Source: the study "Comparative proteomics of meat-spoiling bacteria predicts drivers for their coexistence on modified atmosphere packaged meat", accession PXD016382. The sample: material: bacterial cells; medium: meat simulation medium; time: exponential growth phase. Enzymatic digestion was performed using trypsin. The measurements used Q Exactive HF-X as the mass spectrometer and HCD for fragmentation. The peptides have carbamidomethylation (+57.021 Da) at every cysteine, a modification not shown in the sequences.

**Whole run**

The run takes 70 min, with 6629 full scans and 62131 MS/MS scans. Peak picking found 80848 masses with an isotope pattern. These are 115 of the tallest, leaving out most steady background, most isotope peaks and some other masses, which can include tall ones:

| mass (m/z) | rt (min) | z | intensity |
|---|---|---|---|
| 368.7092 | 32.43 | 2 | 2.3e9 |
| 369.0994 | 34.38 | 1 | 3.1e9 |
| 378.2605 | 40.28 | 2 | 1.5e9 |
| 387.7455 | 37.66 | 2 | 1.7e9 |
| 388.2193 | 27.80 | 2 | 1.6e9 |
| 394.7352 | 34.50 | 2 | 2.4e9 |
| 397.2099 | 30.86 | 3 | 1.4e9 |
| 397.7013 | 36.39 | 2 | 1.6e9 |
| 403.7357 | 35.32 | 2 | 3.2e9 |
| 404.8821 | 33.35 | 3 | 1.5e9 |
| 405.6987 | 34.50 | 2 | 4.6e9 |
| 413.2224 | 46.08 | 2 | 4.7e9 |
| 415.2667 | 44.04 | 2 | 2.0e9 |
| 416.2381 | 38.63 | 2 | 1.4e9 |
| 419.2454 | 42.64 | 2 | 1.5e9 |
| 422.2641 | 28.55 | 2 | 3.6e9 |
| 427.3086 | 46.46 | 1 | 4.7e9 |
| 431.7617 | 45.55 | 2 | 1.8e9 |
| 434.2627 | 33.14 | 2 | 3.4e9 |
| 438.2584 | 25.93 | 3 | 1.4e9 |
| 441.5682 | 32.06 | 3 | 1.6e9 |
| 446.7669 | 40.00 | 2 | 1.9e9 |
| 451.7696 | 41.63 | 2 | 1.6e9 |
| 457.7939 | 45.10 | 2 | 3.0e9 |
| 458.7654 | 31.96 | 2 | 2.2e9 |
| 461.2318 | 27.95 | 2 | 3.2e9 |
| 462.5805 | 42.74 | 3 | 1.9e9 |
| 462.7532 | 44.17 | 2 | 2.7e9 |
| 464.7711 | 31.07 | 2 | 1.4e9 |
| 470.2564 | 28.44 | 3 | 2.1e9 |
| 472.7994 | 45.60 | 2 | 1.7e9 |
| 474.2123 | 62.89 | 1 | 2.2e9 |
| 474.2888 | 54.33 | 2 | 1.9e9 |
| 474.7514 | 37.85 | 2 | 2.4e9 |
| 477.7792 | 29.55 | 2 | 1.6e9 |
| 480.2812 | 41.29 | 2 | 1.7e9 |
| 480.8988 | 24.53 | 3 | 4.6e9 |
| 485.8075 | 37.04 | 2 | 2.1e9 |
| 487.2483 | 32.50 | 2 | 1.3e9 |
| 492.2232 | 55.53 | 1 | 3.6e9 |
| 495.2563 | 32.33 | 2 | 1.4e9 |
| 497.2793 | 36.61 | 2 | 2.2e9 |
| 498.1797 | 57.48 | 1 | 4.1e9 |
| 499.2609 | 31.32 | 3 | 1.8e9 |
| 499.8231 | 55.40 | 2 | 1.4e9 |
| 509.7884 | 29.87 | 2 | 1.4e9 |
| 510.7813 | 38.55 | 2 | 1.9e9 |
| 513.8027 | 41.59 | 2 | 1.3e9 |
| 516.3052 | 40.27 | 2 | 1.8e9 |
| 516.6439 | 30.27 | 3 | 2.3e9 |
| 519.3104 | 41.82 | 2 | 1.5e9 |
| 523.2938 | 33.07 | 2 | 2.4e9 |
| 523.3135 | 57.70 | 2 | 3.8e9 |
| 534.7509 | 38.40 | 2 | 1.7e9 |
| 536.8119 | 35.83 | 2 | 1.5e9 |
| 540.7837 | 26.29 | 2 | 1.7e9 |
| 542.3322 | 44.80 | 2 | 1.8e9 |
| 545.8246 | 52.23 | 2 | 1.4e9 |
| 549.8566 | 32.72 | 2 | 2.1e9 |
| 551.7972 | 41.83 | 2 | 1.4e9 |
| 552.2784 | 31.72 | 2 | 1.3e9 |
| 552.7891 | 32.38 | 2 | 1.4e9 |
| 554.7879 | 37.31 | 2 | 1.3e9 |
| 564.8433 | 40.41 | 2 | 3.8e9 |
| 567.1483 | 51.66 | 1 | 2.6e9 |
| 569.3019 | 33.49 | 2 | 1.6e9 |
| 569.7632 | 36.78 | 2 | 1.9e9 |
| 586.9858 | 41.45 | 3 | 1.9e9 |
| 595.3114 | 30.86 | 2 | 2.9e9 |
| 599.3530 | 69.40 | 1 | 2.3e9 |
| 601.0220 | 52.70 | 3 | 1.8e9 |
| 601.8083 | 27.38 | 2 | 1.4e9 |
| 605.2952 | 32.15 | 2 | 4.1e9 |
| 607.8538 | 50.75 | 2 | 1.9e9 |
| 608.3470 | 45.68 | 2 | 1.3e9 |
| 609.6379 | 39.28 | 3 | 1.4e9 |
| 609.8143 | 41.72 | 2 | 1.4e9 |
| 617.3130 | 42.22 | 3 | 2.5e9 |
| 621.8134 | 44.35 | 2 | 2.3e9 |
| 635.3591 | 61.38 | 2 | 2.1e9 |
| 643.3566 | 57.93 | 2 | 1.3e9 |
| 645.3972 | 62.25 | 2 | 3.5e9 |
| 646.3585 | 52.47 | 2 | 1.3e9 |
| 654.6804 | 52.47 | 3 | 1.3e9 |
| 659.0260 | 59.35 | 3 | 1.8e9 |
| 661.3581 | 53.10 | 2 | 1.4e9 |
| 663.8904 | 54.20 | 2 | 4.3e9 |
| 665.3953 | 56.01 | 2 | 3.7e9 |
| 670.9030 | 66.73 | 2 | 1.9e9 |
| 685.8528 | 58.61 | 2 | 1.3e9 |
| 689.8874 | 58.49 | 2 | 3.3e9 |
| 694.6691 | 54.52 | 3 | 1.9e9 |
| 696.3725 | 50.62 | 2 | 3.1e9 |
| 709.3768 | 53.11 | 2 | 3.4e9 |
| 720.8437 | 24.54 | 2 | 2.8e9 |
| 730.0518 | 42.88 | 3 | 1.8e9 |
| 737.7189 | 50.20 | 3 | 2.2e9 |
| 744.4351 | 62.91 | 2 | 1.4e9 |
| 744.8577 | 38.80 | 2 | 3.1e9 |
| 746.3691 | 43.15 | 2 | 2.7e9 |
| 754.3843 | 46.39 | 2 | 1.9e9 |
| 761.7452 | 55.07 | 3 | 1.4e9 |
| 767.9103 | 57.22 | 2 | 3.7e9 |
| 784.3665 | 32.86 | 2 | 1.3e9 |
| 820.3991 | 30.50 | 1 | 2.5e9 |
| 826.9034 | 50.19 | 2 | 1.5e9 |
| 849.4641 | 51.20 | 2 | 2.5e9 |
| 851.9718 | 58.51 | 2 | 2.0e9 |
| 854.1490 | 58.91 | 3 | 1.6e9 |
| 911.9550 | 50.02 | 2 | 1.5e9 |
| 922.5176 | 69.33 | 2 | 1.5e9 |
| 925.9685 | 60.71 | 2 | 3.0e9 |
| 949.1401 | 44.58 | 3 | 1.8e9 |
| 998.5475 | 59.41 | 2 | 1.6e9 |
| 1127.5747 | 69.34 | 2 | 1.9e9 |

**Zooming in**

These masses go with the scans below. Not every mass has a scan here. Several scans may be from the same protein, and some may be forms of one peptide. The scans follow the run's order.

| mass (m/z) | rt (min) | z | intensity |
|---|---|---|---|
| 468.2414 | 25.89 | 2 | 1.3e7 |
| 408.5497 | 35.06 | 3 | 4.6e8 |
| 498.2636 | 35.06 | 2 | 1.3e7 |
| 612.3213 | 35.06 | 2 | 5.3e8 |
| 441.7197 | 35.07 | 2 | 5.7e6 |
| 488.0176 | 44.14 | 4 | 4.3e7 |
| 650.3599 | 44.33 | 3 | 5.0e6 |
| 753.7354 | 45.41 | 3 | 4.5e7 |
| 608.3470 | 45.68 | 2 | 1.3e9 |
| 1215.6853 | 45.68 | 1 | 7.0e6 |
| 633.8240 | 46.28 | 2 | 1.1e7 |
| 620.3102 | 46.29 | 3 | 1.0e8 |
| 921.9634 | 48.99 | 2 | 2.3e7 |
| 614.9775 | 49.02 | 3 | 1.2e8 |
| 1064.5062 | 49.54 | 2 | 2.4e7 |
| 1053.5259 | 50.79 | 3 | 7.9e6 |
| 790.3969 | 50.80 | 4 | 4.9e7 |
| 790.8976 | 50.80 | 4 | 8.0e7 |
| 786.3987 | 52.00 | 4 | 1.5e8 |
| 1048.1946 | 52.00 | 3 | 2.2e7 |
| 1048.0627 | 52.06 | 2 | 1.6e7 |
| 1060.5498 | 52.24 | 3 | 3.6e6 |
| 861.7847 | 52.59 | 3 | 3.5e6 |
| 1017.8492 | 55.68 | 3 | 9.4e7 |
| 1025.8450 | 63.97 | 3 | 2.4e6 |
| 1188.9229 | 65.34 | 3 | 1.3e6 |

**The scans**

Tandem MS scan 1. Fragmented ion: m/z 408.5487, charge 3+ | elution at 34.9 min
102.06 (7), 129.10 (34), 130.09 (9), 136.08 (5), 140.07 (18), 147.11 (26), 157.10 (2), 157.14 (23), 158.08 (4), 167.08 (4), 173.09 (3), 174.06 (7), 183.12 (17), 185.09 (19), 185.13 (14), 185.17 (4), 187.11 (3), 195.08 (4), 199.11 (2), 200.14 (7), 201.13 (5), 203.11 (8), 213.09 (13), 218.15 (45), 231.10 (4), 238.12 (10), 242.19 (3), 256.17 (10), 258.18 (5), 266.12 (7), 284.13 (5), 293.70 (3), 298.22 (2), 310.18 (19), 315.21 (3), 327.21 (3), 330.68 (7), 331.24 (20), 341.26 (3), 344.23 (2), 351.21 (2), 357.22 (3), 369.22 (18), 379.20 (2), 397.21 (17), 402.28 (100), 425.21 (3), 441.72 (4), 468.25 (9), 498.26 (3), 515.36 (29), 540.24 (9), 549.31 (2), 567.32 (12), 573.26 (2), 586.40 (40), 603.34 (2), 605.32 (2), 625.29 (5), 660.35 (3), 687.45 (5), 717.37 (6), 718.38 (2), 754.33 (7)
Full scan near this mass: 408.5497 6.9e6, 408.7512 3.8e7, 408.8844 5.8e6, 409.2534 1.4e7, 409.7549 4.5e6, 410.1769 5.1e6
Matches:
1. EVLKDVDDYK [high, 99%]
Source protein: BMP family protein (RAK27_06530, A0AAW9JUP6)
Annotation: 147.11: y1; 310.18: y2; 425.21: y3; 540.24: y4; 754.33: y6; 441.72: y7++; 498.26: y8++; 129.10: y1-H2O; 130.09: y1-NH3; 567.32: b5-H2O; 102.06: a1; 201.13: a2; 136.08: Y immonium

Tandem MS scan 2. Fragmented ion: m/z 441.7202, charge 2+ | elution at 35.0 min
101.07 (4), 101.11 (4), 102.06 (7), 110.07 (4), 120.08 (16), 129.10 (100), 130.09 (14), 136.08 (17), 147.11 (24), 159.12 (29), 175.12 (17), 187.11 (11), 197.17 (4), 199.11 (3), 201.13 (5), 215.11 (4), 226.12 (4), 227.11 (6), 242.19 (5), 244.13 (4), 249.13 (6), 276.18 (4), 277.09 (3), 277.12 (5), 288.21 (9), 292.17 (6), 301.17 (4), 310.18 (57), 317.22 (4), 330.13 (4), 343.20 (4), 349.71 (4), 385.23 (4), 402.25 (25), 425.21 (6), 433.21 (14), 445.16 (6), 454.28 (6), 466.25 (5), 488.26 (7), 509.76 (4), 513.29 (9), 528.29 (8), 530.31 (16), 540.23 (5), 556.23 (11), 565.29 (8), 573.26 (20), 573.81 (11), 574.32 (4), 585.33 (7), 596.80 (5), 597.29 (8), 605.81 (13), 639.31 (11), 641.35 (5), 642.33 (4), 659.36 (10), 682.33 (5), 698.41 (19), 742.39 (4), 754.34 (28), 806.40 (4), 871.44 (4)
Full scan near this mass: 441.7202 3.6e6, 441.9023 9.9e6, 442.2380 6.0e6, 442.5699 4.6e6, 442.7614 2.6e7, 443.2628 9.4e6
Compared with scan 1, this peptide measures about 341.20 Da lighter. The two peak together, so the shorter may have broken off the longer in the ion source. Recurring here: scan 1's y1, y2, y3, y4 and y6.
Matches:
1. KDVDDYK [high, 99%]
Source protein: BMP family protein (RAK27_06530, A0AAW9JUP6)
Annotation: 147.11: y1; 310.18: y2; 425.21: y3; 540.23: y4; 639.31: y5; 754.34: y6; 244.13: b2; 343.20: b3; 573.26: b5; 129.10: y1-H2O; 130.09: y1-NH3; 292.17: y2-H2O; 226.12: b2-H2O; 227.11: b2-NH3; 556.23: b5-NH3; 101.11: a1; 433.21: precursor-NH3++; 330.13: internal-DVD; 445.16: internal-DVDD; 136.08: Y immonium

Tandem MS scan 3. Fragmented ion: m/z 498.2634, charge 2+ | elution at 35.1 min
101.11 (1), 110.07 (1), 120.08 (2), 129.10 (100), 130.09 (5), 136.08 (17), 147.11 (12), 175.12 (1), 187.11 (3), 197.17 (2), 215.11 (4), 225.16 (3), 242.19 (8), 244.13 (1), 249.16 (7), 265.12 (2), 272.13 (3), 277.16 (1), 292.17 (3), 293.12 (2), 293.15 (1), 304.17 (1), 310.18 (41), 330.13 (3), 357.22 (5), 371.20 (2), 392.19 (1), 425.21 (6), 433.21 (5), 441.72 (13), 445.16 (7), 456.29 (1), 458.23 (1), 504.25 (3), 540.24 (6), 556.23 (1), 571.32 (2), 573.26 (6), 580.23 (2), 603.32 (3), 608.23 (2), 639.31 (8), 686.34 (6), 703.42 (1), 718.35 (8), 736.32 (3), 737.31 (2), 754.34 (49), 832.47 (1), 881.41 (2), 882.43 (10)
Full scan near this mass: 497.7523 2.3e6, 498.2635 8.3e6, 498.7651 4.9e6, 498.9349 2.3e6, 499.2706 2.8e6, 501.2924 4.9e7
Against scan 2, the neutral mass is about 113.09 Da heavier. The two peak together, so the shorter may have broken off the longer in the ion source. Shared peaks include that scan's y1, y2, y3, y4, y5 and y6. Shifted by that mass: that scan's b2 to 357.22 (b3 here), b3 to 456.29 (b4 here), b5 to 686.34 (b6 here).
Matches:
1. LKDVDDYK [high, 99%]
Source protein: BMP family protein (RAK27_06530, A0AAW9JUP6)
Annotation: 147.11: y1; 310.18: y2; 425.21: y3; 540.24: y4; 639.31: y5; 754.34: y6; 882.43: y7; 441.72: y7++; 242.19: b2; 357.22: b3; 456.29: b4; 571.32: b5; 686.34: b6; 129.10: y1-H2O; 130.09: y1-NH3; 292.17: y2-H2O; 293.15: y2-NH3; 736.32: y6-H2O; 737.31: y6-NH3; 433.21: y7-NH3++; 225.16: b2-NH3; 277.16: b5-H2O++; 187.11: internal-DV-CO; 215.11: internal-DV; 244.13: internal-KD; 330.13: internal-DVD; 445.16: internal-DVDD; 458.23: internal-KDVD; 101.11: K immonium; 136.08: Y immonium

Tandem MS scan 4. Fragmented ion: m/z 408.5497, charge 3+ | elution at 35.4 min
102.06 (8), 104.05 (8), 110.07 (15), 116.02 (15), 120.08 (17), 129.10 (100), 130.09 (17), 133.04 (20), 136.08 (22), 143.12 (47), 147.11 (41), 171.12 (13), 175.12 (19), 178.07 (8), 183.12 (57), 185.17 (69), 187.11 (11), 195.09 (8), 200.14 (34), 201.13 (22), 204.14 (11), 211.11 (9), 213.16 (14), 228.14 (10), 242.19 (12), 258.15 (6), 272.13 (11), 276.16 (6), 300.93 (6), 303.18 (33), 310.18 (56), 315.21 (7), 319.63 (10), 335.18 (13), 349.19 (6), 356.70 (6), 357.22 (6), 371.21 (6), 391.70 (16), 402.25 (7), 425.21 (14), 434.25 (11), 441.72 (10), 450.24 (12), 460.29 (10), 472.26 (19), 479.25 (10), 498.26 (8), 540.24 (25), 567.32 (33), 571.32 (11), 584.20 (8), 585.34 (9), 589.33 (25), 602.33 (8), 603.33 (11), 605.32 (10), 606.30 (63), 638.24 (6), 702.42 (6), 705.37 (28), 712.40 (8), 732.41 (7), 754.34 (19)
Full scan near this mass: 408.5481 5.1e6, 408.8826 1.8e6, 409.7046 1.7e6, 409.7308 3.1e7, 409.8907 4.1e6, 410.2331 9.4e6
The same precursor as scan 1 and at about the same time. Recurring here: that scan's y1, y2, y3, y4, y6, y7++ and y8++.
Matches:
1. EVLKDVDDYK [high, 99%]
Source protein: BMP family protein (RAK27_06530, A0AAW9JUP6)
Annotation: 147.11: y1; 310.18: y2; 425.21: y3; 540.24: y4; 754.34: y6; 441.72: y7++; 498.26: y8++; 129.10: y1-H2O; 130.09: y1-NH3; 211.11: b2-H2O; 567.32: b5-H2O; 391.70: b7-NH3++; 102.06: a1; 201.13: a2; 136.08: Y immonium

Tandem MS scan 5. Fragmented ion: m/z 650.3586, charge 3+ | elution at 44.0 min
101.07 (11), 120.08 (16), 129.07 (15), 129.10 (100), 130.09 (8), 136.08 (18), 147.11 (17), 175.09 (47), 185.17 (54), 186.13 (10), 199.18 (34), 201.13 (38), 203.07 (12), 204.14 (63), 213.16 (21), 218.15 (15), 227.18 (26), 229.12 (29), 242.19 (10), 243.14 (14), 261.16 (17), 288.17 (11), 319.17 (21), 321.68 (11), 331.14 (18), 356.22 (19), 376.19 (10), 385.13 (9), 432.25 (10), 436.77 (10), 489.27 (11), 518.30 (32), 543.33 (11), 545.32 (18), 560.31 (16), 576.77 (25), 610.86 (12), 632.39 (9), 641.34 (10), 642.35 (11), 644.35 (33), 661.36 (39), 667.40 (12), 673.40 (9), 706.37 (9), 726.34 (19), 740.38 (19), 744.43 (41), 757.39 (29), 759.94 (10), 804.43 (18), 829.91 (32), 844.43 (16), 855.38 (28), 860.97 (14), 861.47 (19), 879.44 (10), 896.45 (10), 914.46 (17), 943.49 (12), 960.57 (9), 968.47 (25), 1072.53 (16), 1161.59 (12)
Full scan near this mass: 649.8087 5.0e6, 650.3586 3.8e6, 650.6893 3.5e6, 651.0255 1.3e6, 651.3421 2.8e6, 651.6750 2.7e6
Against scan 4, the neutral mass is about 725.43 Da heavier. Recurring here: scan 4's y1. Moved by the same mass, divided by the ion's charge: scan 4's y7++ to 804.43 (y14++ here), y8++ to 860.97 (y15++ here).
Matches:
1. EVLKDVDDYKAQIIDGK [fairly high, 90%]
Source protein: BMP family protein (RAK27_06530, A0AAW9JUP6)
Annotation: 147.11: y1; 204.14: y2; 319.17: y3; 432.25: y4; 673.40: y6; 744.43: y7; 436.77: y8++; 518.30: y9++; 740.38: y13++; 804.43: y14++; 860.97: y15++; 229.12: b2; 914.46: b8; 129.10: y1-H2O; 130.09: y1-NH3; 186.13: y2-H2O; 896.45: b8-H2O; 201.13: a2; 644.35: precursor-H2O+++; 101.07: Q immonium; 136.08: Y immonium; 861.47: y15++ M+1

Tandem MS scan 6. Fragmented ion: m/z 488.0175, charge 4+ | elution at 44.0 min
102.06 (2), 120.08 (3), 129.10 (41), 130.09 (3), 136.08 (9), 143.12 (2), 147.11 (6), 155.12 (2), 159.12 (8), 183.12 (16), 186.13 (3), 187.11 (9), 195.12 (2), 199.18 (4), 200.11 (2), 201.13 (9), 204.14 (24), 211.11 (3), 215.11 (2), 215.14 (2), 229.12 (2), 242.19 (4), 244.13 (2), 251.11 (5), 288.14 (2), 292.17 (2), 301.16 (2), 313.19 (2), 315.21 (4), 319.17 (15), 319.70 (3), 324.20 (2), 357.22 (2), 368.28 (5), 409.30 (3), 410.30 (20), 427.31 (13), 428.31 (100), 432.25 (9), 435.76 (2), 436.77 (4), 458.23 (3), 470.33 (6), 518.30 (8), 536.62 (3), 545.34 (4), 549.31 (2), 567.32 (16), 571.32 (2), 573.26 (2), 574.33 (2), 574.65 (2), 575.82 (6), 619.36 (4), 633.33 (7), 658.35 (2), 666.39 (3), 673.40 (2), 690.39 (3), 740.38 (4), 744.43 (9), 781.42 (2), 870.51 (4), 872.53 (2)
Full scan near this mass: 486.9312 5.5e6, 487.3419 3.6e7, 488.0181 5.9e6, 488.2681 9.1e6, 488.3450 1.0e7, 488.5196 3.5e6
Same neutral mass as scan 5, in a different charge state and at about the same time. Recurring here: scan 5's y2, y3, y4, y6, y7, y8++, y9++ and y13++.
Matches:
1. EVLKDVDDYKAQIIDGK [high, 99%]
Source protein: BMP family protein (RAK27_06530, A0AAW9JUP6)
Annotation: 147.11: y1; 204.14: y2; 319.17: y3; 432.25: y4; 545.34: y5; 673.40: y6; 744.43: y7; 872.53: y8; 436.77: y8++; 518.30: y9++; 575.82: y10++; 633.33: y11++; 740.38: y13++; 536.62: y14+++; 229.12: b2; 129.10: y1-H2O; 130.09: y1-NH3; 186.13: y2-H2O; 187.11: y2-NH3; 301.16: y3-H2O; 211.11: b2-H2O; 324.20: b3-H2O; 567.32: b5-H2O; 666.39: b6-H2O; 781.42: b7-H2O; 102.06: a1; 201.13: a2; 313.19: internal-AQI; 357.22: internal-LKD; 458.23: internal-KDVD; 136.08: Y immonium

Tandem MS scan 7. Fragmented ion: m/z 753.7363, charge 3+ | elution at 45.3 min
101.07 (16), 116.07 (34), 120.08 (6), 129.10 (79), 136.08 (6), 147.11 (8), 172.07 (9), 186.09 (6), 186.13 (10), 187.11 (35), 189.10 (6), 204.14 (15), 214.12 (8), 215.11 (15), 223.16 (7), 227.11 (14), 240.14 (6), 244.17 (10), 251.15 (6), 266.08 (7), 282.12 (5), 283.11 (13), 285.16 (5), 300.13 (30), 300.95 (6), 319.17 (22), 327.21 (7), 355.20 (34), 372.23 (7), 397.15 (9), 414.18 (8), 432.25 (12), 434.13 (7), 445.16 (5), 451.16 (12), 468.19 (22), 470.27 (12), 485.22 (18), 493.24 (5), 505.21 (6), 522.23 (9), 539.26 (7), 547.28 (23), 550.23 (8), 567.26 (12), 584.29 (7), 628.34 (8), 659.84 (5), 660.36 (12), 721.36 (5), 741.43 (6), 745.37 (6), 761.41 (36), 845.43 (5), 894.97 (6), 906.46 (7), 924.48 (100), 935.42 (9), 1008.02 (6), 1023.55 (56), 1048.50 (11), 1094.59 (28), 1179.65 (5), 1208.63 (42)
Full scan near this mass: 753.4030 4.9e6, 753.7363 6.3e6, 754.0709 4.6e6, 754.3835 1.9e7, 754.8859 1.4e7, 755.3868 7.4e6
Matches:
1. DVDDYKAQIIDGKVEVPEKP with an M+1 precursor [fairly high, 90%]
Source protein: BMP family protein (RAK27_06530, A0AAW9JUP6)
Annotation: 116.07: y1; 244.17: y2; 187.11: y3++; 470.27: y4; 215.11: b2; 445.16: b4; 935.42: b8; 1048.50: b9; 845.43: b15++; 894.97: b16++; 1008.02: b18++; 355.20: y3-H2O; 101.07: Q immonium; 136.08: Y immonium

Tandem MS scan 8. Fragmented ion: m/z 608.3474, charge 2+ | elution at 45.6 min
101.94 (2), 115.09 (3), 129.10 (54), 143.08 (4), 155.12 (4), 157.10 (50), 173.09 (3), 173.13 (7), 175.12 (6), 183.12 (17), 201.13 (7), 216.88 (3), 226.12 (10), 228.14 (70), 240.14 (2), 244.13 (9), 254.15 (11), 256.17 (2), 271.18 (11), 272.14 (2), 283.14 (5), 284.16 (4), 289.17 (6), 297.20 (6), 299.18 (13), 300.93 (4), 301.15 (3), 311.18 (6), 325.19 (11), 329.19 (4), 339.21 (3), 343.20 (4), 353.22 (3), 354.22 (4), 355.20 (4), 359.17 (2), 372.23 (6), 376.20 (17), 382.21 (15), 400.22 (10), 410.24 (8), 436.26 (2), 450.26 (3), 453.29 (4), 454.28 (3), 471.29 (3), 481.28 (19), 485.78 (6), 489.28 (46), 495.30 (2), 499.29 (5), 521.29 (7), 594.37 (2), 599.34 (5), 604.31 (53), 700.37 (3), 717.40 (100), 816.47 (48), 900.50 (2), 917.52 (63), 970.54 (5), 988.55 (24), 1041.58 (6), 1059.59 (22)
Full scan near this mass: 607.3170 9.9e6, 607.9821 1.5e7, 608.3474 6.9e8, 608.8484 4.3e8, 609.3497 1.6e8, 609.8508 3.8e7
Matches:
1. GVAATVIDISNR [high, 99%]
Source protein: BMP family protein (RAK27_06530, A0AAW9JUP6)
Annotation: 175.12: y1; 289.17: y2; 376.20: y3; 489.28: y4; 604.31: y5; 717.40: y6; 816.47: y7; 917.52: y8; 988.55: y9; 1059.59: y10; 157.10: b2; 228.14: b3; 299.18: b4; 400.22: b5; 499.29: b6; 272.14: y2-NH3; 359.17: y3-NH3; 700.37: y6-NH3; 450.26: y8-H2O++; 970.54: y9-H2O; 485.78: y9-H2O++; 1041.58: y10-H2O; 521.29: y10-H2O++; 382.21: b5-H2O; 481.28: b6-H2O; 594.37: b7-H2O; 129.10: a2; 271.18: a4; 372.23: a5; 599.34: precursor-H2O++; 115.09: internal-AA-CO; 143.08: internal-AA; 173.09: internal-AT; 173.13: internal-TV-CO; 183.12: internal-TV-H2O; 201.13: internal-TV; 226.12: internal-AAT-H2O; 244.13: internal-AAT; 343.20: internal-VAAT

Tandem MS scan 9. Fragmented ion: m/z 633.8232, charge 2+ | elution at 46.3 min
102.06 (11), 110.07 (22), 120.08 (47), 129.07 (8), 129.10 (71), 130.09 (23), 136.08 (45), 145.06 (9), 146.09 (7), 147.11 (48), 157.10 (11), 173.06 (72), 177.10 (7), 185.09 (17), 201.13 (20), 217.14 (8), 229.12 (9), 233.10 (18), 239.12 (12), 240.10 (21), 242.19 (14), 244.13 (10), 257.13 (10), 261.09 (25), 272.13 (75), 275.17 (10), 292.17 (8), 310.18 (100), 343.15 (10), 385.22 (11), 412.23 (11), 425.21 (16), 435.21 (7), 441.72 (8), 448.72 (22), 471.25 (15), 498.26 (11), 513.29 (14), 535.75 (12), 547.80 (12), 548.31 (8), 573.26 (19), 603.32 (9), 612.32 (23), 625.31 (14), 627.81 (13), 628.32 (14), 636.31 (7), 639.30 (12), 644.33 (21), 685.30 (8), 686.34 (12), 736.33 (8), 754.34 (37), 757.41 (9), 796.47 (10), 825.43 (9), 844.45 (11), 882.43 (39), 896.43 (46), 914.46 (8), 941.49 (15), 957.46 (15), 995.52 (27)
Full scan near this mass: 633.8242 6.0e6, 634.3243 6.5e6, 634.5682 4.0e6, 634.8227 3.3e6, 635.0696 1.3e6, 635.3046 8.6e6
Against scan 4, the neutral mass is about 43.00 Da heavier. The peaks in common include scan 4's y1, y2, y3, y6, y7++ and y8++.
Matches:
1. [Carbamyl]-EVLKDVDDYK [fairly high, 90%]
Source protein: BMP family protein (RAK27_06530, A0AAW9JUP6)
Annotation: 147.11: y1; 310.18: y2; 425.21: y3; 639.30: y5; 754.34: y6; 882.43: y7; 441.72: y7++; 995.52: y8; 498.26: y8++; 547.80: y9++; 173.06: b1; 272.13: b2; 957.46: b8; 129.10: y1-H2O; 130.09: y1-NH3; 292.17: y2-H2O; 736.33: y6-H2O; 145.06: a1; 244.13: a2; 625.31: precursor-NH3++; 242.19: internal-LK; 102.06: E immonium; 136.08: Y immonium

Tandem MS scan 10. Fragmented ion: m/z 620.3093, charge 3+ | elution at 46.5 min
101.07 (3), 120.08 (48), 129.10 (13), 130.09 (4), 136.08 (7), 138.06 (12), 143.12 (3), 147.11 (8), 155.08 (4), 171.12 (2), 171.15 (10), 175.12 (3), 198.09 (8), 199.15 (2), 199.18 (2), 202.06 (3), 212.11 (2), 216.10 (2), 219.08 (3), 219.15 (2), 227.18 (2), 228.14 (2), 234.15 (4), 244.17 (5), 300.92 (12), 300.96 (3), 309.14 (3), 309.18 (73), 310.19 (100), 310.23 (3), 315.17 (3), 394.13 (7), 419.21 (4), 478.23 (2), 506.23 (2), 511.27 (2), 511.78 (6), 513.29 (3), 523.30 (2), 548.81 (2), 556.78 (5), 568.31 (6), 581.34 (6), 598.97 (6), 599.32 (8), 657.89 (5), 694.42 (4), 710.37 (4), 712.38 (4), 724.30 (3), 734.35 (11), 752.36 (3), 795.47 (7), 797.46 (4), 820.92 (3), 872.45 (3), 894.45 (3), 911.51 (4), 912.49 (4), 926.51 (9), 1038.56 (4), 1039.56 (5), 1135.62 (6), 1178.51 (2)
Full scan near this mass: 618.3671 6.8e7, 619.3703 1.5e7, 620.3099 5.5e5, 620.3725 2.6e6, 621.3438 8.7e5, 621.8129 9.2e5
Matches:
1. AM[Oxidation]DDKFPGGETLTYGLK [fairly high, 90%]
Source protein: BMP family protein (RAK27_06530, A0AAW9JUP6)
Annotation: 147.11: y1; 581.34: y5; 694.42: y6; 795.47: y7; 1038.56: y10; 1135.62: y11; 568.31: y11++; 820.92: y15++; 894.45: y16++; 219.08: b2; 724.30: b6; 129.10: y1-H2O; 130.09: y1-NH3; 511.27: y10-NH3++; 155.08: b2-CH4SO; 598.97: precursor-CH4SO+++; 212.11: internal-PGG; 506.23: internal-DDKF; 120.08: F immonium; 136.08: Y immonium; 1039.56: y10 M+1

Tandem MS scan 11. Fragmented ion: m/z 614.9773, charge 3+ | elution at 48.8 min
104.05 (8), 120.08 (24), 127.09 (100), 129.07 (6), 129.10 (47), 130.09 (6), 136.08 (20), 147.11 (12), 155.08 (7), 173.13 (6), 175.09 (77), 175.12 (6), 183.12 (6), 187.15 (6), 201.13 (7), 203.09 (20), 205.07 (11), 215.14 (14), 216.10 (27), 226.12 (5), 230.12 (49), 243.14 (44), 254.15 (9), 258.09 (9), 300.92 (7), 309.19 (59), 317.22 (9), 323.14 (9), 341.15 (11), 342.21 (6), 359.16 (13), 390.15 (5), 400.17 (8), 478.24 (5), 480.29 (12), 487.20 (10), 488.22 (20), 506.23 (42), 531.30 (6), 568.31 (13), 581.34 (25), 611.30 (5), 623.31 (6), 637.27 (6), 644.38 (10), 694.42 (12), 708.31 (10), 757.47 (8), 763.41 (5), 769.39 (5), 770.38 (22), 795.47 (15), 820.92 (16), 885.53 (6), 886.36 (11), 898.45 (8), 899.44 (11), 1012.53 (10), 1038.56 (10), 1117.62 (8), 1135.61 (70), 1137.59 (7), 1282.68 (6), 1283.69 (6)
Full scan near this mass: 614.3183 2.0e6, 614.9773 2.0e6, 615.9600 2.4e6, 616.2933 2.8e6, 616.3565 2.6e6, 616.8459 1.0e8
Compared with scan 10, the neutral mass is about 16.00 Da lighter. The peaks in common include scan 10's y1, y5, y6, y7, y10, y11, y11++ and y15++. Shifted by that mass: scan 10's b2 to 203.09, b6 to 708.31.
Matches:
1. AMDDKFPGGETLTYGLK [high, 99%]
Source protein: BMP family protein (RAK27_06530, A0AAW9JUP6)
Annotation: 147.11: y1; 317.22: y3; 480.29: y4; 581.34: y5; 694.42: y6; 795.47: y7; 1038.56: y10; 1135.61: y11; 568.31: y11++; 1282.68: y12; 763.41: y14++; 820.92: y15++; 203.09: b2; 708.31: b6; 129.10: y1-H2O; 130.09: y1-NH3; 175.09: a2; 341.15: internal-PGGE; 359.16: internal-DDK; 506.23: internal-DDKF; 104.05: M immonium; 120.08: F immonium; 136.08: Y immonium; 1283.69: y12 M+1

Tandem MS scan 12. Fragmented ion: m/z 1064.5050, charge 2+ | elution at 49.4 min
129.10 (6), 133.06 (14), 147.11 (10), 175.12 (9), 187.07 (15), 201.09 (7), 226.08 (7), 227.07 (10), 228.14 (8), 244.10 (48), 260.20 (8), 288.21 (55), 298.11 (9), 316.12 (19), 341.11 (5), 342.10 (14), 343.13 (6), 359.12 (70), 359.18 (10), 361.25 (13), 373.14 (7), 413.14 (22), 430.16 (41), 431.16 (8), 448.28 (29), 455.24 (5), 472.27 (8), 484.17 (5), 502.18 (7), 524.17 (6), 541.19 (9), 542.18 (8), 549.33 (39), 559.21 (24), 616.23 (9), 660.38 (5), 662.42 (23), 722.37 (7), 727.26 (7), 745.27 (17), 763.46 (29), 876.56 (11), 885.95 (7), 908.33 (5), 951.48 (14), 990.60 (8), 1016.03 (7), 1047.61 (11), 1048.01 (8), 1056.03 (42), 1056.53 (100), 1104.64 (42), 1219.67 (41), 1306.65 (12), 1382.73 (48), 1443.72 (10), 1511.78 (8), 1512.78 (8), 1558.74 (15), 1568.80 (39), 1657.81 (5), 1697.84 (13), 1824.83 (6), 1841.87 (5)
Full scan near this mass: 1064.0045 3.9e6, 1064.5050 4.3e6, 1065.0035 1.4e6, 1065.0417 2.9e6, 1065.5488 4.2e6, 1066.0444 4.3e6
Matches:
1. DQDAEGEYDGGNLTLTSTLK with an M+1 precursor [high, 99%]
Source protein: BMP family protein (RAK27_06530, A0AAW9JUP6)
Annotation: 147.11: y1; 260.20: y2; 361.25: y3; 448.28: y4; 549.33: y5; 662.42: y6; 763.46: y7; 876.56: y8; 990.60: y9; 1047.61: y10; 1104.64: y11; 1219.67: y12; 1382.73: y13; 1511.78: y14; 1568.80: y15; 1697.84: y16; 244.10: b2; 359.12: b3; 430.16: b4; 559.21: b5; 616.23: b6; 745.27: b7; 908.33: b8; 129.10: y1-H2O; 226.08: b2-H2O; 227.07: b2-NH3; 341.11: b3-H2O; 342.10: b3-NH3; 413.14: b4-NH3; 541.19: b5-H2O; 542.18: b5-NH3; 727.26: b7-H2O; 187.07: internal-DA; 201.09: internal-AE; 228.14: internal-NL; 298.11: internal-DAE-H2O; 316.12: internal-DAE; 373.14: internal-DAEG; 1512.78: y14 M+1

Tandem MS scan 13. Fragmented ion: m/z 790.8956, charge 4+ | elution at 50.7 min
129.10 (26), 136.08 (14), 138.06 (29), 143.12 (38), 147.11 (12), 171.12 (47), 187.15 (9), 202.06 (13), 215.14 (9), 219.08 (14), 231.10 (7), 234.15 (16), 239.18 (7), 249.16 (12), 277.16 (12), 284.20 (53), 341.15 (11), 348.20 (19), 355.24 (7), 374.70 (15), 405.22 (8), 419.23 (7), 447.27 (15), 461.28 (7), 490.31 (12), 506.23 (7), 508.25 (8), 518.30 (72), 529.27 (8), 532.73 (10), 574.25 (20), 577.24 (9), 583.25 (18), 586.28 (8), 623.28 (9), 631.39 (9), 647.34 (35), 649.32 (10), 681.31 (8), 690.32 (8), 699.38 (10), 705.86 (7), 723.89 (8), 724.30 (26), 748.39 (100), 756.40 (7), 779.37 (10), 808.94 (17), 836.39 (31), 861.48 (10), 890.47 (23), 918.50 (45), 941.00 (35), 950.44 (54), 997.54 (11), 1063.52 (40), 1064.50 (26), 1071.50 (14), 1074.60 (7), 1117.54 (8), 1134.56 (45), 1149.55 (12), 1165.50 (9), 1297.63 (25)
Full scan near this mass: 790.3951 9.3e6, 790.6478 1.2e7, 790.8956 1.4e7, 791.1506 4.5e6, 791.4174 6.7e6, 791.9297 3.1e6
Matches:
1. AM[Oxidation]DDKFPGGETLTYGLKEDGVGITEGNLSK with an M+2 precursor [high, 99%]
Source protein: BMP family protein (RAK27_06530, A0AAW9JUP6)
Annotation: 147.11: y1; 234.15: y2; 461.28: y4; 518.30: y5; 647.34: y6; 748.39: y7; 374.70: y7++; 861.48: y8; 918.50: y9; 1074.60: y11; 723.89: y14++; 808.94: y16++; 890.47: y17++; 941.00: y18++; 997.54: y19++; 219.08: b2; 577.24: b5; 532.73: b10++; 1165.50: b11; 583.25: b11++; 690.32: b13++; 1071.50: b20++; 1149.55: b22++; 129.10: y1-H2O; 574.25: b11-H2O++; 681.31: b13-H2O++; 143.12: internal-GL-CO; 171.12: internal-GL; 187.15: internal-TL-CO; 215.14: internal-TL; 231.10: internal-ET; 341.15: internal-PGGE; 506.23: internal-DDKF; 136.08: Y immonium

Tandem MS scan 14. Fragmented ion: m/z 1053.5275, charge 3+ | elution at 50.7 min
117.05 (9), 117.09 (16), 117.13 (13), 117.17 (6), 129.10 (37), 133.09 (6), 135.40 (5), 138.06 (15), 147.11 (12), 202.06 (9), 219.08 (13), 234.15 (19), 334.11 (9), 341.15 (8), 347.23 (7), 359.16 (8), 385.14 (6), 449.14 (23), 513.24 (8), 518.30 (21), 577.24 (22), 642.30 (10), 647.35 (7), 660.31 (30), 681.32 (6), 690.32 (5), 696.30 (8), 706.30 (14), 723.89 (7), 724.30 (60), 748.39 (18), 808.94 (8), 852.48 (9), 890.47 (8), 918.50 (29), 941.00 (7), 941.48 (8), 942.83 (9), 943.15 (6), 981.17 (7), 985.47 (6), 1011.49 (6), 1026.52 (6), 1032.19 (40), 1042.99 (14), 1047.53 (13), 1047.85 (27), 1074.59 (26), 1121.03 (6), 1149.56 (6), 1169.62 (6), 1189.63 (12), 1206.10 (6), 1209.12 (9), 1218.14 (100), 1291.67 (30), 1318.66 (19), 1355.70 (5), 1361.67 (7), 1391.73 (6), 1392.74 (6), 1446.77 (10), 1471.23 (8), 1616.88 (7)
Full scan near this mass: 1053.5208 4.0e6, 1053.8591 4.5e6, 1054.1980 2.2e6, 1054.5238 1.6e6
Compared with scan 10, this peptide measures about 1299.65 Da heavier. Shared peaks include that scan's b2, b6 and y1. Shifted by that mass, divided by the ion's charge: that scan's y11++ to 1218.14 (y24++ here).
Matches:
1. AM[Oxidation]DDKFPGGETLTYGLKEDGVGITEGNLSK [high, 99%]
Source protein: BMP family protein (RAK27_06530, A0AAW9JUP6)
Annotation: 147.11: y1; 234.15: y2; 347.23: y3; 518.30: y5; 647.35: y6; 748.39: y7; 918.50: y9; 1074.59: y11; 1189.63: y12; 1318.66: y13; 1446.77: y14; 723.89: y14++; 1616.88: y16; 808.94: y16++; 890.47: y17++; 941.00: y18++; 1169.62: y23++; 1218.14: y24++; 1291.67: y25++; 1355.70: y26++; 219.08: b2; 334.11: b3; 449.14: b4; 577.24: b5; 724.30: b6; 690.32: b13++; 985.47: b18++; 1042.99: b19++; 1121.03: b21++; 1149.56: b22++; 1206.10: b23++; 129.10: y1-H2O; 1209.12: y24-H2O++; 385.14: b4-CH4SO; 513.24: b5-CH4SO; 660.31: b6-CH4SO; 706.30: b6-H2O; 681.32: b13-H2O++; 1032.19: precursor-CH4SO+++; 1047.53: precursor-H2O+++; 1047.85: precursor-NH3+++; 341.15: internal-PGGE; 359.16: internal-DDK

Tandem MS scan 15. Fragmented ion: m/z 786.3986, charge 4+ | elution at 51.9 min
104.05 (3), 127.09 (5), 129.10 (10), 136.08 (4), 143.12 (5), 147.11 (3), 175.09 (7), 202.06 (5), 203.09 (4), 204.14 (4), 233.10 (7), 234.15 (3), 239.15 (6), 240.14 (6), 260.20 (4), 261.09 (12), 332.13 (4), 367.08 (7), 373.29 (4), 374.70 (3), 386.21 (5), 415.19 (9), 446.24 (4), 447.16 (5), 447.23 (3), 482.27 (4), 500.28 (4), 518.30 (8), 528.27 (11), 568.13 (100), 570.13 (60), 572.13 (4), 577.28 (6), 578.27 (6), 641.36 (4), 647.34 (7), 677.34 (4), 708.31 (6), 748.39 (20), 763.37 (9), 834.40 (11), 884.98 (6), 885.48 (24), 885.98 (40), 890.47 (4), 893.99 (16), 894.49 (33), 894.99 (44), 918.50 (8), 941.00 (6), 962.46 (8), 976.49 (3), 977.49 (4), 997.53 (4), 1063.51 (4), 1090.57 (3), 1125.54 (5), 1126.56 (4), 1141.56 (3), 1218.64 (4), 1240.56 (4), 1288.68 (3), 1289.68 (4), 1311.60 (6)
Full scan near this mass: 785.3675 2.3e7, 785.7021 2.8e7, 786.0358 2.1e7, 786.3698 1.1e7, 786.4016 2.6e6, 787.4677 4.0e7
Compared with scan 14, the neutral mass is about 16.00 Da lighter. Recurring here: that scan's y1, y2, y5, y6, y7, y9, y17++ and y18++. Shifted by that mass, divided by the ion's charge: scan 14's b2 to 203.09, b6 to 708.31, b22++ to 1141.56.
Matches:
1. AMDDKFPGGETLTYGLKEDGVGITEGNLSK [fairly high, 90%]
Source protein: BMP family protein (RAK27_06530, A0AAW9JUP6)
Annotation: 147.11: y1; 234.15: y2; 518.30: y5; 647.34: y6; 748.39: y7; 374.70: y7++; 918.50: y9; 890.47: y17++; 941.00: y18++; 997.53: y19++; 203.09: b2; 708.31: b6; 1063.51: b20++; 1141.56: b22++; 129.10: y1-H2O; 175.09: a2; 104.05: M immonium; 136.08: Y immonium

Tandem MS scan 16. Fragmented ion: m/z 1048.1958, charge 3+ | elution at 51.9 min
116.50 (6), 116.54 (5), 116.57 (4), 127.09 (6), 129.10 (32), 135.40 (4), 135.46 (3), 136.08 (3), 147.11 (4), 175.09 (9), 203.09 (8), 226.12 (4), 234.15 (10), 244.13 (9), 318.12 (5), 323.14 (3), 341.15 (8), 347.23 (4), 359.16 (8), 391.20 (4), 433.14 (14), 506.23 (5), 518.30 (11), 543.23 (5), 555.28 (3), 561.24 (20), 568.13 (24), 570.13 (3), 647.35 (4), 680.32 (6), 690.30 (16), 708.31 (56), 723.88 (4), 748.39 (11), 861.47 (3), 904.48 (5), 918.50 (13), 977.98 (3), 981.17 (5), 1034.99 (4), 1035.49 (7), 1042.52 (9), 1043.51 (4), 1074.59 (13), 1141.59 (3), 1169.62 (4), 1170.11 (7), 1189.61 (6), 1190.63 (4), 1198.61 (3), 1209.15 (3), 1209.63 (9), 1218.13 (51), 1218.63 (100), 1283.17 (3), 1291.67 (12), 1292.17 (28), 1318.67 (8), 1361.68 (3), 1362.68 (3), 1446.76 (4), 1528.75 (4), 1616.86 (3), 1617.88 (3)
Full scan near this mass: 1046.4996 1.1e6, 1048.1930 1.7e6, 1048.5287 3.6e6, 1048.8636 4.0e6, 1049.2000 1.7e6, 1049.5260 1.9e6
The same neutral mass as scan 15, in a different charge state and at about the same time. The peaks in common include scan 15's b2, b6, y1, y2, y5, y6, y7 and y9.
Matches:
1. AMDDKFPGGETLTYGLKEDGVGITEGNLSK [high, 99%]
Source protein: BMP family protein (RAK27_06530, A0AAW9JUP6)
Annotation: 147.11: y1; 234.15: y2; 347.23: y3; 518.30: y5; 647.35: y6; 748.39: y7; 861.47: y8; 918.50: y9; 1074.59: y11; 1189.61: y12; 1318.67: y13; 1446.76: y14; 723.88: y14++; 1616.86: y16; 1169.62: y23++; 1218.13: y24++; 1291.67: y25++; 203.09: b2; 318.12: b3; 433.14: b4; 561.24: b5; 708.31: b6; 1034.99: b19++; 129.10: y1-H2O; 543.23: b5-H2O; 690.30: b6-H2O; 175.09: a2; 680.32: a6; 1042.52: precursor-NH3+++; 244.13: internal-DK; 341.15: internal-PGGE; 359.16: internal-DDK; 391.20: internal-DKF; 506.23: internal-DDKF; 555.28: internal-PGGETL; 136.08: Y immonium; 1035.49: b19++ M+1; 1170.11: y23++ M+1; 1218.63: y24++ M+1; 1292.17: y25++ M+1

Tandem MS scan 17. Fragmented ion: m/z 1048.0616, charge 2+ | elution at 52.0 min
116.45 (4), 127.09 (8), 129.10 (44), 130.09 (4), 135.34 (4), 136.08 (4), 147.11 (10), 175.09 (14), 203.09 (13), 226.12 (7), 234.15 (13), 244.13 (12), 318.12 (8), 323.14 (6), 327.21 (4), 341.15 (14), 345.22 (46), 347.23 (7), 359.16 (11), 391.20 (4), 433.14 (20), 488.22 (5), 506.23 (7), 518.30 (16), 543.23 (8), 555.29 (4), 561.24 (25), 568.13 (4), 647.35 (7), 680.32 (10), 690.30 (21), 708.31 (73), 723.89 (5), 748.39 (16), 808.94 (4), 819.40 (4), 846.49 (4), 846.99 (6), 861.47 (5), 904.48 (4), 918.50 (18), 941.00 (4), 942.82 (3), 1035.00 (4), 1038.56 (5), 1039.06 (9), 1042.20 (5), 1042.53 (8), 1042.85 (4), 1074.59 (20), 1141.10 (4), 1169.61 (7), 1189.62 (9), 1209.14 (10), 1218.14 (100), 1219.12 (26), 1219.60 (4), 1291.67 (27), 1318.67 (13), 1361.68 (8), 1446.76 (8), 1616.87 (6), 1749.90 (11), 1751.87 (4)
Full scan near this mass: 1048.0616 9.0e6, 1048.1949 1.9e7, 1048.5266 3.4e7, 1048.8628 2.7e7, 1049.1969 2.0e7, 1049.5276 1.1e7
Compared with scan 15, this peptide measures about 1047.46 Da lighter. Shared peaks include scan 15's y1, y2, y5, y6, y7, y9 and y18++.
Matches:
1. TLTYGLKEDGVGITEGNLSK [high, 99%]
Source protein: BMP family protein (RAK27_06530, A0AAW9JUP6)
Annotation: 147.11: y1; 234.15: y2; 347.23: y3; 518.30: y5; 647.35: y6; 748.39: y7; 861.47: y8; 918.50: y9; 1074.59: y11; 1189.62: y12; 1318.67: y13; 1446.76: y14; 723.89: y14++; 1616.87: y16; 808.94: y16++; 941.00: y18++; 129.10: y1-H2O; 130.09: y1-NH3; 1039.06: precursor-H2O++; 327.21: internal-GVGI; 136.08: Y immonium

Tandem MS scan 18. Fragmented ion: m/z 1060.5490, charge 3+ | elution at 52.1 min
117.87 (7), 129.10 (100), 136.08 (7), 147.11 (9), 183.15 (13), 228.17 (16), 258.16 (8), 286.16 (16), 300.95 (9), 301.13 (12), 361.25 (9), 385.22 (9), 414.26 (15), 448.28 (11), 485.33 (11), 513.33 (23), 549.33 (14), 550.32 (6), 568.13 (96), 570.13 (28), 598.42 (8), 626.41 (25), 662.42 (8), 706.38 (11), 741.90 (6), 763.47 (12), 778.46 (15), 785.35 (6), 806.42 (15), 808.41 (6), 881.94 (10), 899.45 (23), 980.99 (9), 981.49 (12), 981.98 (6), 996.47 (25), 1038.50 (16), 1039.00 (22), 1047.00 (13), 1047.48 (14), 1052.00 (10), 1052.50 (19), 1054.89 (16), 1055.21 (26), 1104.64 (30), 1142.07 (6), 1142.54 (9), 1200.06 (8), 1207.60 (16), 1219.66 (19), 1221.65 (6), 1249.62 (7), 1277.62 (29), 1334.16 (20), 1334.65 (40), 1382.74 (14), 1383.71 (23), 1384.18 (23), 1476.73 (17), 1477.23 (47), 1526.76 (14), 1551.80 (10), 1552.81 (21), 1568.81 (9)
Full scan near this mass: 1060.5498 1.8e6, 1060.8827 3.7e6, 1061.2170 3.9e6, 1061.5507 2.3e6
Matches:
1. KVWVIGVDRDQDAEGEYDGGNLTLTSTLK [high, 99%]
Source protein: BMP family protein (RAK27_06530, A0AAW9JUP6)
Annotation: 147.11: y1; 361.25: y3; 448.28: y4; 549.33: y5; 662.42: y6; 763.47: y7; 1104.64: y11; 1219.66: y12; 1382.74: y13; 1568.81: y15; 1142.07: y21++; 1277.62: y24++; 1334.16: y25++; 1383.71: y26++; 1476.73: y27++; 228.17: b2; 414.26: b3; 513.33: b4; 626.41: b5; 706.38: b12++; 741.90: b13++; 806.42: b14++; 899.45: b16++; 980.99: b17++; 1038.50: b18++; 129.10: y1-H2O; 485.33: a4; 598.42: a5; 136.08: Y immonium; 981.49: b17++ M+1; 1039.00: b18++ M+1; 1477.23: y27++ M+1

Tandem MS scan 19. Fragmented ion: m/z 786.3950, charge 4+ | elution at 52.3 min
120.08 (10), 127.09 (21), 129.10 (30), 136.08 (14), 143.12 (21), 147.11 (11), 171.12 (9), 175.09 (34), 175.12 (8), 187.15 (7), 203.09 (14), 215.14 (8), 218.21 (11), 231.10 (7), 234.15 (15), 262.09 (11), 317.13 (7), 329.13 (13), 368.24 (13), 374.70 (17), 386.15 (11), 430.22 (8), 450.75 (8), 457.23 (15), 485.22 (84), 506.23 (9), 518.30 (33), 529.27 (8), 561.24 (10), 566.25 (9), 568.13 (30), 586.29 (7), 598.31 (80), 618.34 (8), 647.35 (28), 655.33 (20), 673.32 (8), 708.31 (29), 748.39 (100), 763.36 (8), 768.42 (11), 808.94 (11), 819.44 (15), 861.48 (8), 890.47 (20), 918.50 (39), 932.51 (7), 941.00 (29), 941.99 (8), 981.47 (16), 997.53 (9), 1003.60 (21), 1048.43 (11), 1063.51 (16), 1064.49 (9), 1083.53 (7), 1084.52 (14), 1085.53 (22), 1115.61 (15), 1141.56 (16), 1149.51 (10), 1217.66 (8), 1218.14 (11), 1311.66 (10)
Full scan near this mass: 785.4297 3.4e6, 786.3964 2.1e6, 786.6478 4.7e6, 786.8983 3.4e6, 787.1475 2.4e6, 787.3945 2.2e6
Same precursor as scan 15 and at about the same time. Recurring here: that scan's y5, y6, y7, y7++, y9, y17++, y18++ and y19++.
Matches:
1. AMDDKFPGGETLTYGLKEDGVGITEGNLSK [high, 99%]
Source protein: BMP family protein (RAK27_06530, A0AAW9JUP6)
Annotation: 147.11: y1; 234.15: y2; 518.30: y5; 647.35: y6; 748.39: y7; 374.70: y7++; 861.48: y8; 918.50: y9; 808.94: y16++; 890.47: y17++; 941.00: y18++; 997.53: y19++; 1218.14: y24++; 203.09: b2; 561.24: b5; 708.31: b6; 1149.51: b11; 1063.51: b20++; 1141.56: b22++; 129.10: y1-H2O; 450.75: y9-H2O++; 566.25: b11-H2O++; 673.32: b13-H2O++; 175.09: a2; 143.12: internal-GL-CO; 171.12: internal-GL; 187.15: internal-TL-CO; 215.14: internal-TL; 231.10: internal-ET; 506.23: internal-DDKF; 120.08: F immonium; 136.08: Y immonium

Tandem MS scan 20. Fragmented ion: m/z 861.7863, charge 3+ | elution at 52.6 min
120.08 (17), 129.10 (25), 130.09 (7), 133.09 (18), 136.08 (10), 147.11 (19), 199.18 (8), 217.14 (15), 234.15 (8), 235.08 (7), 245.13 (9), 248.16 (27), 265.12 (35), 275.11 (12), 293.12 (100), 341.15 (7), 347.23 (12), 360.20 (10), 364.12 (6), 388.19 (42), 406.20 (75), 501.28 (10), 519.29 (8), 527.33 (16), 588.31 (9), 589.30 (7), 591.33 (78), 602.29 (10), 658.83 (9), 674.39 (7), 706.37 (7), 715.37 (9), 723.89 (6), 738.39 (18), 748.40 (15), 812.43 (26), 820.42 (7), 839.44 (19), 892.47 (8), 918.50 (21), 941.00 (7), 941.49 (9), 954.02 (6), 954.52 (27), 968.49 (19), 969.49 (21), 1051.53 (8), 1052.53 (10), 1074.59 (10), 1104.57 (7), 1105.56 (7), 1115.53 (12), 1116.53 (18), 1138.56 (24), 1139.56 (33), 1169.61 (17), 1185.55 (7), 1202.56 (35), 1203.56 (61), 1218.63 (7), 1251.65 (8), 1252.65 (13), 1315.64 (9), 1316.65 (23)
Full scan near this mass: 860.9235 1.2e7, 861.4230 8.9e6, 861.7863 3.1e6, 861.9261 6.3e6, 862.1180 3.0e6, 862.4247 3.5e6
Matches:
1. FPGGETLTYGLKEDGVGITEGNLSK with an M+1 precursor [fairly high, 90%]
Source protein: BMP family protein (RAK27_06530, A0AAW9JUP6)
Annotation: 147.11: y1; 234.15: y2; 347.23: y3; 748.40: y7; 918.50: y9; 1074.59: y11; 723.89: y14++; 941.00: y18++; 1169.61: y23++; 812.43: y24+++; 245.13: b2; 129.10: y1-H2O; 130.09: y1-NH3; 501.28: y5-NH3; 715.37: y14-NH3++; 1052.53: b21-H2O++; 217.14: a2; 120.08: F immonium; 136.08: Y immonium; 941.49: y18++ M+1

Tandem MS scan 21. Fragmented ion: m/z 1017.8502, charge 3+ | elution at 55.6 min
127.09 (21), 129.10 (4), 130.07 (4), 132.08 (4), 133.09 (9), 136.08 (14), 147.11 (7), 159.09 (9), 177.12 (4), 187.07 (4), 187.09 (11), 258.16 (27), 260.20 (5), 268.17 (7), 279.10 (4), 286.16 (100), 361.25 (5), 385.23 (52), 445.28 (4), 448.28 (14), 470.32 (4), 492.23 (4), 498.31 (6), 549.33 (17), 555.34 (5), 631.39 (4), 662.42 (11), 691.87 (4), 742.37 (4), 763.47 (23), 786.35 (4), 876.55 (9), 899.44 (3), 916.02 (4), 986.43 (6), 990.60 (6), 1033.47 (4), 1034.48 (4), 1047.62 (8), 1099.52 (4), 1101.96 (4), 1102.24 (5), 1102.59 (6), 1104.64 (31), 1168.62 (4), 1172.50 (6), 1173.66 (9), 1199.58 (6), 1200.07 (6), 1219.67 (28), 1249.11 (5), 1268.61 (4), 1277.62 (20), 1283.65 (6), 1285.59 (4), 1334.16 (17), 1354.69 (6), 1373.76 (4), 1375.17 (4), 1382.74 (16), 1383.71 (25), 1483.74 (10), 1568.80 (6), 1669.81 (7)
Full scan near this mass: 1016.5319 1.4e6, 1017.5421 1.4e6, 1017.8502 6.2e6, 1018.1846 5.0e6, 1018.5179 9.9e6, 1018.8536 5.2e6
Compared with scan 18, this peptide measures about 128.10 Da lighter. Recurring here: that scan's y6, y7, y11, y12, y13, y15, y24++ and y25++. Moved by the same mass, divided by the ion's charge: scan 18's b3 to 286.16 (b2 here), b4 to 385.23 (b3 here), b5 to 498.31 (b4 here), b14++ to 742.37 (b13++ here).
Matches:
1. VWVIGVDRDQDAEGEYDGGNLTLTSTLK [high, 99%]
Source protein: BMP family protein (RAK27_06530, A0AAW9JUP6)
Annotation: 147.11: y1; 260.20: y2; 361.25: y3; 448.28: y4; 549.33: y5; 662.42: y6; 763.47: y7; 876.55: y8; 990.60: y9; 1047.62: y10; 1104.64: y11; 1219.67: y12; 1382.74: y13; 691.87: y13++; 1568.80: y15; 1249.11: y23++; 1277.62: y24++; 1334.16: y25++; 286.16: b2; 385.23: b3; 498.31: b4; 555.34: b5; 1168.62: b10; 1283.65: b11; 1354.69: b12; 1483.74: b13; 742.37: b13++; 1669.81: b15; 129.10: y1-H2O; 1268.61: y24-H2O++; 1375.17: y26-NH3++; 258.16: a2; 470.32: a4; 187.07: internal-DA; 279.10: internal-YD; 136.08: Y immonium; 159.09: W immonium

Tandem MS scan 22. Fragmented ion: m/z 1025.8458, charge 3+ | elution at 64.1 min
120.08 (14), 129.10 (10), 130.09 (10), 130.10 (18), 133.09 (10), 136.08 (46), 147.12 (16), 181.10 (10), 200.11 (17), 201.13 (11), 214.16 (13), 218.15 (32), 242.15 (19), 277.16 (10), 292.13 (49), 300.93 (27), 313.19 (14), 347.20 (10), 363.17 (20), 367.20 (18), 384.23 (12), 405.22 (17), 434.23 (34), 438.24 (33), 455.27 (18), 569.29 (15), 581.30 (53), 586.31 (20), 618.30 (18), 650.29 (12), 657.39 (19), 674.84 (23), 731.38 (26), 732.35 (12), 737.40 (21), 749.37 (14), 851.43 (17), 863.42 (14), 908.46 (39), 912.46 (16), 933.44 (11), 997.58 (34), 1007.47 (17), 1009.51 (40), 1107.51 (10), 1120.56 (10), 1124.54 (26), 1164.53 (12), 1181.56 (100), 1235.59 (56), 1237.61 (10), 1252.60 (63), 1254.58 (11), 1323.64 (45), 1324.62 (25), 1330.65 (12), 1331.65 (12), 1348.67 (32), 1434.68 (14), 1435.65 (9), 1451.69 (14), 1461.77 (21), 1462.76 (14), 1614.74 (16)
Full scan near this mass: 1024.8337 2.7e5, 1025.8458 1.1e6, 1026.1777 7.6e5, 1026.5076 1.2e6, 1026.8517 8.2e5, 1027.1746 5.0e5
Matches:
1. QLAAAMYNSGIDIIYQAAGDTGNGVFSEAK [high, 99%]
Source protein: BMP family protein (RAK27_06530, A0AAW9JUP6)
Annotation: 147.12: y1; 218.15: y2; 347.20: y3; 434.23: y4; 581.30: y5; 851.43: y8; 908.46: y9; 1009.51: y10; 1124.54: y11; 1181.56: y12; 1252.60: y13; 1323.64: y14; 1451.69: y15; 242.15: b2; 313.19: b3; 384.23: b4; 455.27: b5; 586.31: b6; 749.37: b7; 863.42: b8; 1007.47: b10; 1120.56: b11; 1235.59: b12; 1348.67: b13; 1461.77: b14; 129.10: y1-H2O; 130.09: y1-NH3; 201.13: y2-NH3; 1107.51: y11-NH3; 1164.53: y12-NH3; 1434.68: y15-NH3; 912.46: y18-NH3++; 367.20: b4-NH3; 438.24: b5-NH3; 569.29: b6-NH3; 732.35: b7-NH3; 1330.65: b13-H2O; 1331.65: b13-NH3; 214.16: a2; 200.11: internal-QA; 277.16: internal-IY; 292.13: internal-YQ; 363.17: internal-YQA; 405.22: internal-IYQ; 120.08: F immonium; 136.08: Y immonium

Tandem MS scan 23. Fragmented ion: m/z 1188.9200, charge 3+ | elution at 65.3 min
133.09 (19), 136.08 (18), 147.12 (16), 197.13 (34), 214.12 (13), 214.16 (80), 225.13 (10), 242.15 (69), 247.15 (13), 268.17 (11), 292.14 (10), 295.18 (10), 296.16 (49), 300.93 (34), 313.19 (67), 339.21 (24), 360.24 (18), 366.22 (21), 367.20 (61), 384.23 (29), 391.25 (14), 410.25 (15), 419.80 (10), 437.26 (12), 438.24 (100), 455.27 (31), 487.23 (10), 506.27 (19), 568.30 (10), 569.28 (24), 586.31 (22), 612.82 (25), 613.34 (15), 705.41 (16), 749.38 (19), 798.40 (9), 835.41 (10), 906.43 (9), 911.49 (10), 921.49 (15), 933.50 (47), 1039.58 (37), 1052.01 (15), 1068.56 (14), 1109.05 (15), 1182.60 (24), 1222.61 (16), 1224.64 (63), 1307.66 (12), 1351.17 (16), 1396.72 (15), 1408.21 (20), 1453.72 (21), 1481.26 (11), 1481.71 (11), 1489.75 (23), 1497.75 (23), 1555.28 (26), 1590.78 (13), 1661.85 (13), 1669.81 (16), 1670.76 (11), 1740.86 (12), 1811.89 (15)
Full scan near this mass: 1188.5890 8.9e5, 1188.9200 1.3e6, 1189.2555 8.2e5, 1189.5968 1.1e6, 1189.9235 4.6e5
Matches:
1. QLAAAMYNSGIDIIYQAAGDTGN[Deamidated]GVFSEAKDIMK with an M+1 precursor [fairly high, 90%]
Source protein: BMP family protein (RAK27_06530, A0AAW9JUP6)
Annotation: 147.12: y1; 391.25: y3; 506.27: y4; 705.41: y6; 921.49: y8; 1068.56: y9; 1224.64: y11; 612.82: y11++; 1396.72: y13; 1497.75: y14; 1669.81: y16; 835.41: y16++; 1740.86: y17; 1811.89: y18; 906.43: y18++; 1052.01: y20++; 1222.61: y23++; 1307.66: y25++; 1351.17: y26++; 1408.21: y27++; 1489.75: y28++; 1555.28: y29++; 1590.78: y30++; 242.15: b2; 313.19: b3; 384.23: b4; 455.27: b5; 586.31: b6; 749.38: b7; 225.13: b2-NH3; 295.18: b3-H2O; 296.16: b3-NH3; 366.22: b4-H2O; 367.20: b4-NH3; 437.26: b5-H2O; 438.24: b5-NH3; 568.30: b6-H2O; 569.28: b6-NH3; 214.16: a2; 1182.60: precursor-H2O+++; 214.12: internal-AAA; 247.15: internal-VF; 292.14: internal-YQ; 136.08: Y immonium

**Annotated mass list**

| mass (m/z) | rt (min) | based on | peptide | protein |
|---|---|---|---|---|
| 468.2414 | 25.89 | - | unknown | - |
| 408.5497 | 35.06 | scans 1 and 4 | EVLKDVDDYK | BMP family protein (A0AAW9JUP6) |
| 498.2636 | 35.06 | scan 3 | LKDVDDYK | BMP family protein (A0AAW9JUP6) |
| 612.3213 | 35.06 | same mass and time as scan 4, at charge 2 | EVLKDVDDYK | BMP family protein (A0AAW9JUP6) |
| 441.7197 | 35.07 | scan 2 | KDVDDYK | BMP family protein (A0AAW9JUP6) |
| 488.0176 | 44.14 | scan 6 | EVLKDVDDYKAQIIDGK | BMP family protein (A0AAW9JUP6) |
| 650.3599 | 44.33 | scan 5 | EVLKDVDDYKAQIIDGK | BMP family protein (A0AAW9JUP6) |
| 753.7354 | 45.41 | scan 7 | DVDDYKAQIIDGKVEVPEKP with an M+1 precursor | BMP family protein (A0AAW9JUP6) |
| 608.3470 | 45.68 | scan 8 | GVAATVIDISNR | BMP family protein (A0AAW9JUP6) |
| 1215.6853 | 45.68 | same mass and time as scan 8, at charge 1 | GVAATVIDISNR | BMP family protein (A0AAW9JUP6) |
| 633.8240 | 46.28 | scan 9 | [Carbamyl]-EVLKDVDDYK | BMP family protein (A0AAW9JUP6) |
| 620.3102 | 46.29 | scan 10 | AM[Oxidation]DDKFPGGETLTYGLK | BMP family protein (A0AAW9JUP6) |
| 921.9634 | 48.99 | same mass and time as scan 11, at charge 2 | AMDDKFPGGETLTYGLK | BMP family protein (A0AAW9JUP6) |
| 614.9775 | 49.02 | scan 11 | AMDDKFPGGETLTYGLK | BMP family protein (A0AAW9JUP6) |
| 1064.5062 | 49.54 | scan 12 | DQDAEGEYDGGNLTLTSTLK with an M+1 precursor | BMP family protein (A0AAW9JUP6) |
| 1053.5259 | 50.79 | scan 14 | AM[Oxidation]DDKFPGGETLTYGLKEDGVGITEGNLSK | BMP family protein (A0AAW9JUP6) |
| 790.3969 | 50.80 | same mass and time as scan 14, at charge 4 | AM[Oxidation]DDKFPGGETLTYGLKEDGVGITEGNLSK | BMP family protein (A0AAW9JUP6) |
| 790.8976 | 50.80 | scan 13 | AM[Oxidation]DDKFPGGETLTYGLKEDGVGITEGNLSK with an M+2 precursor | BMP family protein (A0AAW9JUP6) |
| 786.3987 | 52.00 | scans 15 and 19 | AMDDKFPGGETLTYGLKEDGVGITEGNLSK | BMP family protein (A0AAW9JUP6) |
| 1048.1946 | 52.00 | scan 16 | AMDDKFPGGETLTYGLKEDGVGITEGNLSK | BMP family protein (A0AAW9JUP6) |
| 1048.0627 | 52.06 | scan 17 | TLTYGLKEDGVGITEGNLSK | BMP family protein (A0AAW9JUP6) |
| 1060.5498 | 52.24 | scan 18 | KVWVIGVDRDQDAEGEYDGGNLTLTSTLK | BMP family protein (A0AAW9JUP6) |
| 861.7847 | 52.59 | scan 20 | FPGGETLTYGLKEDGVGITEGNLSK with an M+1 precursor | BMP family protein (A0AAW9JUP6) |
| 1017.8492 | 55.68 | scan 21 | VWVIGVDRDQDAEGEYDGGNLTLTSTLK | BMP family protein (A0AAW9JUP6) |
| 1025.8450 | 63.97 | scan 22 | QLAAAMYNSGIDIIYQAAGDTGNGVFSEAK | BMP family protein (A0AAW9JUP6) |
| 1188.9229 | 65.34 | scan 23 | QLAAAMYNSGIDIIYQAAGDTGN[Deamidated]GVFSEAKDIMK with an M+1 precursor | BMP family protein (A0AAW9JUP6) |

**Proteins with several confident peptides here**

- Scans 1, 2, 3, 4, 5, 6, 7, 8, 9, 10, 11, 12, 13, 14, 15, 16, 17, 18, 19, 20, 21, 22 and 23: 15 peptides of BMP family protein (RAK27_06530, A0AAW9JUP6). These scans cover residues 217-250 and 256-350 of its 350 residues.